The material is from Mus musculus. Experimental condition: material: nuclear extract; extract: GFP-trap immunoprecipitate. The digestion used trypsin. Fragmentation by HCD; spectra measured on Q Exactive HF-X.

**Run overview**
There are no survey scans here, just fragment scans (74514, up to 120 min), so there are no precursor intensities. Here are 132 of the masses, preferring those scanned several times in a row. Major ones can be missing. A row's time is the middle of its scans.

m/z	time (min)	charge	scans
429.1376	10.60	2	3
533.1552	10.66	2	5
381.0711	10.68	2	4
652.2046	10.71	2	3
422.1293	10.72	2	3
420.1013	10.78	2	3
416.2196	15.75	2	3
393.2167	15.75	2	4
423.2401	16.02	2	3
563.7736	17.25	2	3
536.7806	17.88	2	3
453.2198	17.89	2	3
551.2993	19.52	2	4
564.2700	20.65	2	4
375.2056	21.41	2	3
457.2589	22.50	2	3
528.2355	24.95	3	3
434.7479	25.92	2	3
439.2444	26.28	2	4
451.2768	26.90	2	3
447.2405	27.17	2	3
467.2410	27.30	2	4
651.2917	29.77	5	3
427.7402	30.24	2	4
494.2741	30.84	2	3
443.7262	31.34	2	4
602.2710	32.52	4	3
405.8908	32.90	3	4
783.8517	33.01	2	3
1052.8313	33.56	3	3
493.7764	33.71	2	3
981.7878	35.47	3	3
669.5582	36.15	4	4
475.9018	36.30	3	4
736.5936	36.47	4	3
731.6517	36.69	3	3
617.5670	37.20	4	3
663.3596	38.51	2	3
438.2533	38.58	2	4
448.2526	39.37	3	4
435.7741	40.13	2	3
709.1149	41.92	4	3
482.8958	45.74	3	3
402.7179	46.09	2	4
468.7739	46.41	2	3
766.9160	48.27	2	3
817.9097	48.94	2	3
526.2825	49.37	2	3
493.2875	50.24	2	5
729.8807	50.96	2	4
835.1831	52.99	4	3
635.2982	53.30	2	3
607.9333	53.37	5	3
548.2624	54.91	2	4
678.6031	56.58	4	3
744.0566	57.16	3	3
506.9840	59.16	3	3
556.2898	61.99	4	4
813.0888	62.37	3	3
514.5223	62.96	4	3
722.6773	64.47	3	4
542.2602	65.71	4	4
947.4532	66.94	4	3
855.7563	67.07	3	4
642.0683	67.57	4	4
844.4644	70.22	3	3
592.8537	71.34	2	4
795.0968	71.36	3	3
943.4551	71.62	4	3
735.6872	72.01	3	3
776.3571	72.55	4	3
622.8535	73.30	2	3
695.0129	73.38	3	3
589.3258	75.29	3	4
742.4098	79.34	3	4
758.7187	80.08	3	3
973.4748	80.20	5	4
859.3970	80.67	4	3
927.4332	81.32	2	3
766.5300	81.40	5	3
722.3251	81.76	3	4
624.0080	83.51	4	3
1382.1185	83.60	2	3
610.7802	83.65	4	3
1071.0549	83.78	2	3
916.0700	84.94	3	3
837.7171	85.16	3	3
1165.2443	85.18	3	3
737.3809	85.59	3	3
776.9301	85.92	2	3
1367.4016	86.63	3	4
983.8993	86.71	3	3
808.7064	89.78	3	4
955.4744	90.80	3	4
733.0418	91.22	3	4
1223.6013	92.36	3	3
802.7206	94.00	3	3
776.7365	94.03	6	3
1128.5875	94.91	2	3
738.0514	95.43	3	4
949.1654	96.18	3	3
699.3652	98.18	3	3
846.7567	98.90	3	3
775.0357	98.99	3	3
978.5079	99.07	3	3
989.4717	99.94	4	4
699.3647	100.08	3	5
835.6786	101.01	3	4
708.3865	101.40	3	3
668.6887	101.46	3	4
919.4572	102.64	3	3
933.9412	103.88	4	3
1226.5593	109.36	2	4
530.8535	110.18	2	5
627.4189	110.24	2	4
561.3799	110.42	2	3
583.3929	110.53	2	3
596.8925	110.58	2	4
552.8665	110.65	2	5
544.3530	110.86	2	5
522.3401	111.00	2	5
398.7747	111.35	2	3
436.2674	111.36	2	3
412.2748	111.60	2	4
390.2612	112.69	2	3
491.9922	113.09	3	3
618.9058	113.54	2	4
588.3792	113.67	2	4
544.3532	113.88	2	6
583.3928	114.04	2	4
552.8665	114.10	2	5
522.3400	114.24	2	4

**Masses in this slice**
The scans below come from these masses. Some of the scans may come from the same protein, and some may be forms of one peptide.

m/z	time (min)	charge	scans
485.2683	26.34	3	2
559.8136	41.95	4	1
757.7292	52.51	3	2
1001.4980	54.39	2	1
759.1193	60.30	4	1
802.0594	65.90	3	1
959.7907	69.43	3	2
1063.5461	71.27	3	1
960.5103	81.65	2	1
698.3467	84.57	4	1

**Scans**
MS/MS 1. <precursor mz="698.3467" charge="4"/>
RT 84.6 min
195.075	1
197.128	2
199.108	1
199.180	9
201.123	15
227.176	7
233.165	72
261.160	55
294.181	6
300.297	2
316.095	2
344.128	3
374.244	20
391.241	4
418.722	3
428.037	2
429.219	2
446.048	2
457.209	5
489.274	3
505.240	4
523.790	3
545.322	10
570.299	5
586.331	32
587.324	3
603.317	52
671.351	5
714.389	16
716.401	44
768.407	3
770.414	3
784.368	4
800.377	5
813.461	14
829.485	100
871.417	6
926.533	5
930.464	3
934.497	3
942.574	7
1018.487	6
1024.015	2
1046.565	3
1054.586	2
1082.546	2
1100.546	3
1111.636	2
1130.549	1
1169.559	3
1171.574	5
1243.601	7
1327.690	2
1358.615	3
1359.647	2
Possible sequences:
1. DLTQNTAVSINFKDPQFAEDYVFK (90%)
Assigned peaks:
201.123 → a2
1243.601 → y10
294.181 → y2
1018.487 → y8
871.417 → y7
800.377 → y6
671.351 → y5
930.464 → b9
1358.615 → y11
1024.015 → y17++
197.128 → y3++

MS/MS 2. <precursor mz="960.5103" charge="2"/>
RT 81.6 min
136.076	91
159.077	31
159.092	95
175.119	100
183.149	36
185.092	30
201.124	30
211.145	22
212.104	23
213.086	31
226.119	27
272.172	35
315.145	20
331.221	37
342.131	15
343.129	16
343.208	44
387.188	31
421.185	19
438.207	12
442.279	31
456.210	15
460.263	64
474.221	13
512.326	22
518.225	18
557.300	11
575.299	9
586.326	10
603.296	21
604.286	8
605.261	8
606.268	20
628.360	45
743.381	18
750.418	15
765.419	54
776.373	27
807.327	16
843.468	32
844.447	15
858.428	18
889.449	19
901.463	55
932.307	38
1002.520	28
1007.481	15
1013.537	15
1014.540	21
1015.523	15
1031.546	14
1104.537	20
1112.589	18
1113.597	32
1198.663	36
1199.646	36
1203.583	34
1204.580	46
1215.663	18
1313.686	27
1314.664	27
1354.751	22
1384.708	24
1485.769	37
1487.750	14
Possible sequences:
1. YAWQGVALLPFVDERR (99%)
Assigned peaks:
175.119 → y1
159.092 → immonium W
136.076 → immonium Y
460.263 → y3
901.463 → y7-NH3
331.221 → y2
1198.663 → y10-NH3
843.468 → y14++
776.373 → b7
1354.751 → y12-NH3
1014.540 → y8-NH3
606.268 → b5
421.185 → b3
889.449 → b8
1215.663 → y10
750.418 → y13++
1013.537 → y8-H2O
1031.546 → y8
575.299 → y4

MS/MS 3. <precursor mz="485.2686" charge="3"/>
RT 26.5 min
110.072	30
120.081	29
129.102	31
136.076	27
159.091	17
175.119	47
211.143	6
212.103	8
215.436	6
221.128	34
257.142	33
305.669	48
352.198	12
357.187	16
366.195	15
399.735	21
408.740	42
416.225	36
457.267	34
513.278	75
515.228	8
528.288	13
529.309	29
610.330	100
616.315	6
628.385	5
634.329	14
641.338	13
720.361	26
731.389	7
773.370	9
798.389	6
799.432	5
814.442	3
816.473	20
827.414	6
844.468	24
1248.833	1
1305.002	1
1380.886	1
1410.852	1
Possible sequences:
1. EGRKYPLPPPSGR (99%)
Assigned peaks:
610.330 → y6
513.278 → y5
305.669 → y6++
175.119 → y1
416.225 → y4
257.142 → y5++
136.076 → immonium Y
844.468 → b7
816.473 → a7
357.187 → b6-H2O++
366.195 → b6++
634.329 → b5
731.389 → b6
616.315 → b5-H2O
211.143 → int. PL

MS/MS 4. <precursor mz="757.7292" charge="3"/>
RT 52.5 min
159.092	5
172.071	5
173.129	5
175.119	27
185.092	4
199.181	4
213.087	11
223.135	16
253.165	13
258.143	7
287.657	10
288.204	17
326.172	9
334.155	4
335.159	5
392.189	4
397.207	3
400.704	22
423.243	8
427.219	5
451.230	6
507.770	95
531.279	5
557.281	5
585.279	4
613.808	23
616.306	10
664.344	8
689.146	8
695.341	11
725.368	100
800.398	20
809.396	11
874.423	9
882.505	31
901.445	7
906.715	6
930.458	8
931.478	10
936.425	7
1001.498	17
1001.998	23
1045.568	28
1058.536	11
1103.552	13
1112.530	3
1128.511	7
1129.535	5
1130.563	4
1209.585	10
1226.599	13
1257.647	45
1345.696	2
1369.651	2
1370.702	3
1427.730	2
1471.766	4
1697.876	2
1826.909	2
Possible sequences:
1. LRAALEEVYPDLTPEENRR (99%)
Assigned peaks:
507.770 → y8++
1257.647 → b11
882.505 → b8
1045.568 → b9
175.119 → y1
1001.998 → y17++ isotope
613.808 → y10++
400.704 → y6++
800.398 → y6
1001.498 → y17++
223.135 → y3++
253.165 → b2-NH3
809.396 → y13++
695.341 → y11++
213.087 → int. PD
1209.585 → y10-NH3
287.657 → y4++
326.172 → int. PDL
930.458 → y15++
901.445 → y7
451.230 → y7++
427.219 → int. PDLT
557.281 → y4-NH3
185.092 → int. PD-CO
1471.766 → b13
392.189 → y6-NH3++
1112.530 → y9-NH3
1826.909 → b16
1697.876 → b15

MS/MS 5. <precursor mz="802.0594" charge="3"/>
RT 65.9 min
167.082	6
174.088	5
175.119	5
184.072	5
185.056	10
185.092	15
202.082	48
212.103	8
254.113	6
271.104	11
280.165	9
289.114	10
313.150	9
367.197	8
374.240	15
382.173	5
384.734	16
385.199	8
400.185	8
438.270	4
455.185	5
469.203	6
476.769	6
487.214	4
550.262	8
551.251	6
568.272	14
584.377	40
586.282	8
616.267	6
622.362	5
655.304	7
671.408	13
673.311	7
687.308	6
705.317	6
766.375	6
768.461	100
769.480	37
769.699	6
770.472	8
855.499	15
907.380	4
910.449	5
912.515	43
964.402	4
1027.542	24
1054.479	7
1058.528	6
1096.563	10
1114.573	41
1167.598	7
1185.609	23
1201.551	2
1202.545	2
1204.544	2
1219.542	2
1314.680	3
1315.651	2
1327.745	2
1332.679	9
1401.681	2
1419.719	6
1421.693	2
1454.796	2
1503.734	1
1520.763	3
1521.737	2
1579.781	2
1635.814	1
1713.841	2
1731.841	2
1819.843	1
Possible sequences:
1. NSSPSISPNTSFASDGSPSPLGGIK (99%)
Assigned peaks:
768.461 → y8
202.082 → b2
912.515 → y10
1114.573 → y12
584.377 → y6
1027.542 → y11
1185.609 → y13
384.734 → y8++
185.092 → int. SP
855.499 → y9
374.240 → y4
568.272 → b6-H2O
671.408 → y7
271.104 → b3-H2O
185.056 → b2-NH3
289.114 → b3
1096.563 → y12-H2O
1332.679 → y14
313.150 → int. PNT
212.103 → int. PN
586.282 → b6
400.185 → int. SPNT
1054.479 → b11-H2O
655.304 → b7-H2O
673.311 → b7
1167.598 → y13-H2O
1419.719 → y15
167.082 → int. SP-H2O
1058.528 → y22++
174.088 → a2
455.185 → b5-H2O
184.072 → b2-H2O
438.270 → int. PLGGI
1314.680 → y14-H2O
1520.763 → y16
1731.841 → y18
1202.545 → b12-H2O isotope
1201.551 → b12-H2O
1315.651 → y14-NH3
1713.841 → y18-H2O
1503.734 → y16-NH3

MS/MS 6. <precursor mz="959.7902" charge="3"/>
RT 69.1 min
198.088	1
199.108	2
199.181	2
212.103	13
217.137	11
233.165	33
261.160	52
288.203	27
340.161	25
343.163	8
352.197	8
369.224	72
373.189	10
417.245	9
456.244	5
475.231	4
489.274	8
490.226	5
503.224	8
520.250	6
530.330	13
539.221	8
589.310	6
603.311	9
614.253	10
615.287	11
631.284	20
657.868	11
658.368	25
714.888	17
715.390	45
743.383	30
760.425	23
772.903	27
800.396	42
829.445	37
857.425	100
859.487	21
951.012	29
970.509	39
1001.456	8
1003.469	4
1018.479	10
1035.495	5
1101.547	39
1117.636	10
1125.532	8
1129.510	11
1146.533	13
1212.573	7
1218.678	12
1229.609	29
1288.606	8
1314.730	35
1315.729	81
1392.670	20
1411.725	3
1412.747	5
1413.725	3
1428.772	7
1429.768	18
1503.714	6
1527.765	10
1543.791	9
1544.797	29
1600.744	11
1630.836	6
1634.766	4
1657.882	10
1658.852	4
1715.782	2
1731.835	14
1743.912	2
Possible sequences:
1. MIQNQNAAFQPNQYQMLGGPGGYPPR (99%)
Assigned peaks:
857.425 → y9
369.224 → y3
800.396 → y8
1101.547 → y11
970.509 → y10
743.383 → y7
1229.609 → y12
340.161 → int. QPN
1392.670 → y13
631.284 → int. PNQYQ
1731.835 → y16
212.103 → int. GGP
1146.533 → b10
1129.510 → b10-NH3
615.287 → b5
217.137 → a2
1018.479 → b9
373.189 → b3
352.197 → y3-NH3
503.224 → int. PNQY
1001.456 → b9-NH3
1212.573 → y12-NH3
1503.714 → y14-NH3
589.310 → y5
1634.766 → y15
Likely interfering peptide: FLIDNPTEKVTEIELR, charge 2, m/z 959.02; its peaks: b2 261.160, y2 288.203, y3 417.245, y4 530.330, b5 603.311, y7 859.487, y11 1314.730, y12 1428.772, y13 1543.791

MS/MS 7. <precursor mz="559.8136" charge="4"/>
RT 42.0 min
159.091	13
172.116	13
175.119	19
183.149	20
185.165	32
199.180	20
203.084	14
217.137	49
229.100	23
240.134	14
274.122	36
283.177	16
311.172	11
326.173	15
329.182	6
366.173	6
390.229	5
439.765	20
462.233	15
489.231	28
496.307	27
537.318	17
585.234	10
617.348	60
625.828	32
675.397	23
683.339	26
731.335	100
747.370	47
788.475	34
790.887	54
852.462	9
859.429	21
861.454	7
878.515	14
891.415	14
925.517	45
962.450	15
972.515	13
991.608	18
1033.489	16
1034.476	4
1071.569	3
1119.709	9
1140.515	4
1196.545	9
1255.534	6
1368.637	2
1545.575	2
Possible sequences:
1. AAMLPGARKPATVLKPGDWEK (90%)
Assigned peaks:
731.335 → y6
617.348 → y17+++
925.517 → y17++
274.122 → b3
859.429 → y7
283.177 → int. KPG
462.233 → y3
159.091 → immonium W
972.515 → y8
366.173 → y6++

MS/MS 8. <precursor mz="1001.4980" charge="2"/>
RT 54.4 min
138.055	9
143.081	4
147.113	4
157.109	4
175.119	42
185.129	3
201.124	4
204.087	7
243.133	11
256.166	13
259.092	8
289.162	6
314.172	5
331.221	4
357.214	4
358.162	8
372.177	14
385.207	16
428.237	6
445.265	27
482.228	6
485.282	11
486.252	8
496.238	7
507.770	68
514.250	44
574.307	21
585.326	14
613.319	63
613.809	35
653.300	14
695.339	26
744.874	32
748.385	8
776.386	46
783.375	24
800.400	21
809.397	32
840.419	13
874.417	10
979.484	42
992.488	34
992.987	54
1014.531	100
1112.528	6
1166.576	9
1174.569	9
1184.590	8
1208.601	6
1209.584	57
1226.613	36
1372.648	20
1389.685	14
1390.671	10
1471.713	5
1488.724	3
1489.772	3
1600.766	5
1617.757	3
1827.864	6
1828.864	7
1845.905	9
Relative to scan 4, the neutral mass is about 269.18 Da lighter. Recurring here: scan 4's y1, y6, y8++, y10++, y11++ and y13++. Moved by the same mass: that scan's b8 to 613.319 (b6 here), b9 to 776.386 (b7 here).
Possible sequences:
1. AALEEVYPDLTPEENRR (99%)
Assigned peaks:
1014.531 → y8
507.770 → y8++
613.319 → b6
1209.584 → y10-NH3
992.987 → p-NH3++
776.386 → b7
514.250 → b5
175.119 → y1
1226.613 → y10
613.809 → y10++
992.488 → p-H2O++
744.874 → y12++
809.397 → y13++
445.265 → y3
695.339 → y11++
783.375 → y6-NH3
800.400 → y6
574.307 → y4
1372.648 → y11-NH3
385.207 → b4
372.177 → int. LEE
585.326 → a6
1389.685 → y11
256.166 → b3
243.133 → int. LE
486.252 → a5
748.385 → a7
358.162 → int. EEV
1184.590 → b11-H2O
259.092 → int. EE
1828.864 → b16 isotope
496.238 → b5-H2O
1112.528 → y9-NH3
1208.601 → y10-H2O
428.237 → y3-NH3
1827.864 → b16
1471.713 → y12-NH3
314.172 → int. ALE
1600.766 → y13-NH3
143.081 → b2
331.221 → y2
357.214 → a4
157.109 → y1-H2O
185.129 → int. AL

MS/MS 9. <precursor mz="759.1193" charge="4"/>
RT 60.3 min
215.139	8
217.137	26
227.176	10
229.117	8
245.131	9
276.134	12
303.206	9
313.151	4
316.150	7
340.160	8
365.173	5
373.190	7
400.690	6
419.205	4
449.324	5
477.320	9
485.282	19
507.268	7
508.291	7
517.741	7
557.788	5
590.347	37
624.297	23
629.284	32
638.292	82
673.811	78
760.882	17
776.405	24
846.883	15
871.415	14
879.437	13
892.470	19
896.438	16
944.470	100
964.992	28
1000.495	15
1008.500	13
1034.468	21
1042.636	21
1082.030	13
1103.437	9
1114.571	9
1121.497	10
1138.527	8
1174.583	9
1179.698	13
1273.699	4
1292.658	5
Possible sequences:
1. MIQNQNAAFQPNQYQMLGGPGGYPPRR (60%)
Assigned peaks:
944.470 → y17++
217.137 → a2
871.415 → b8
1082.030 → y19++
1008.500 → y18++
245.131 → b2
340.160 → int. QPN
373.190 → b3
507.268 → y10++
508.291 → y4-NH3

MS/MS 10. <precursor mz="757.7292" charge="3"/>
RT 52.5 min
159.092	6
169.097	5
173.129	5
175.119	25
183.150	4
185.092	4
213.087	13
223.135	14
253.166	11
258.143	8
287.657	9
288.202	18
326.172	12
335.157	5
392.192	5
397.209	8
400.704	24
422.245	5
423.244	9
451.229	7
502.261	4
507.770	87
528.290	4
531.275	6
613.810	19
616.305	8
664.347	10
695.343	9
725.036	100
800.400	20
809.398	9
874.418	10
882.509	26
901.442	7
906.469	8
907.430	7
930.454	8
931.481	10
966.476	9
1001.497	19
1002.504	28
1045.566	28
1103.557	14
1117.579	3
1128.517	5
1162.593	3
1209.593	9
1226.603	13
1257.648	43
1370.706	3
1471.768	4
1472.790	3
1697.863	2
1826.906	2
The same precursor as scan 4 and at about the same time. The peaks in common include that scan's y7, y7++, y8++, y10++, y11++, y13++, y15++ and y17++.
Possible sequences:
1. LRAALEEVYPDLTPEENRR (99%)
Assigned peaks:
507.770 → y8++
1257.648 → b11
1045.566 → b9
882.509 → b8
175.119 → y1
400.704 → y6++
800.400 → y6
613.810 → y10++
1001.497 → y17++
223.135 → y3++
1226.603 → y10
213.087 → int. PD
326.172 → int. PDL
253.166 → b2-NH3
287.657 → y4++
809.398 → y13++
1209.593 → y10-NH3
695.343 → y11++
930.454 → y15++
901.442 → y7
451.229 → y7++
392.192 → y6-NH3++
1471.768 → b13
185.092 → int. PD-CO
1697.863 → b15
1826.906 → b16

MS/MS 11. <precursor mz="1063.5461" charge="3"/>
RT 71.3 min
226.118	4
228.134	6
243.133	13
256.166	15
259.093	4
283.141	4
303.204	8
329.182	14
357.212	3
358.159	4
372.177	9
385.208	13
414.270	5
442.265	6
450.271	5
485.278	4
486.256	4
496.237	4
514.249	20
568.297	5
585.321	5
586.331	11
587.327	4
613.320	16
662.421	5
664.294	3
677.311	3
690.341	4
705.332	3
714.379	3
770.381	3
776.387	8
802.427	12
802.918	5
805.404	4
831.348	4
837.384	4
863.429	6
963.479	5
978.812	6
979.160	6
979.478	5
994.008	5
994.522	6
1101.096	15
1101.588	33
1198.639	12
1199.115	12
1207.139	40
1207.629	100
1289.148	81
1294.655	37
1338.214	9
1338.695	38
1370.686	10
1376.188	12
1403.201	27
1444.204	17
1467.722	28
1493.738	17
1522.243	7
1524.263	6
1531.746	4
Against scan 8, the neutral mass is about 1186.64 Da heavier. The peaks in common include scan 8's b3, b4, b5, b6 and b7. Shifted by that mass, divided by the ion's charge: scan 8's y8++ to 1101.096 (y20++ here), y10++ to 1207.139 (y22++ here), y12++ to 1338.214 (y24++ here).
Possible sequences:
1. AALEEVYPDLTPEENRRNSLGGDVLFVGK (90%)
Assigned peaks:
1207.139 → y22++
1101.588 → y20++ isotope
514.249 → b5
613.320 → b6
256.166 → b3
1101.096 → y20++
385.208 → b4
372.177 → int. LEE
1338.214 → y24++
776.387 → b7
303.204 → y3
228.134 → int. LGG
662.421 → y6
585.321 → a6
450.271 → y4
994.008 → y18++
496.237 → b5-H2O
486.256 → a5
358.159 → int. EEV
357.212 → a4

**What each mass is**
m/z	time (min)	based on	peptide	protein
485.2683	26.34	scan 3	EGRKYPLPPPSGR	Xrn2
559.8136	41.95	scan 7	AAMLPGARKPATVLKPGDWEK	Xrn2
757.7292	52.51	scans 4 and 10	LRAALEEVYPDLTPEENRR	Xrn2
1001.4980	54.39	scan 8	AALEEVYPDLTPEENRR	Xrn2
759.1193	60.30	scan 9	MIQNQNAAFQPNQYQMLGGPGGYPPRR (uncertain)	Xrn2, if the peptide is right
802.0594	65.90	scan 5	NSSPSISPNTSFASDGSPSPLGGIK	Xrn2
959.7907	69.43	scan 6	MIQNQNAAFQPNQYQMLGGPGGYPPR	Xrn2
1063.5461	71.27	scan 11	AALEEVYPDLTPEENRRNSLGGDVLFVGK	Xrn2
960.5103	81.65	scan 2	YAWQGVALLPFVDERR	Xrn2
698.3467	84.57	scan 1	DLTQNTAVSINFKDPQFAEDYVFK	Xrn2

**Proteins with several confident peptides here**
- Scans 1, 2, 3, 4, 5, 6, 7, 8, 10 and 11: 9 peptides of 5'-3' exoribonuclease 2 (Xrn2, Q9DBR1). These scans cover residues 469-493, 642-688, 744-788, 896-921 and 935-947 of its 951 residues. Scan 9 may belong here too.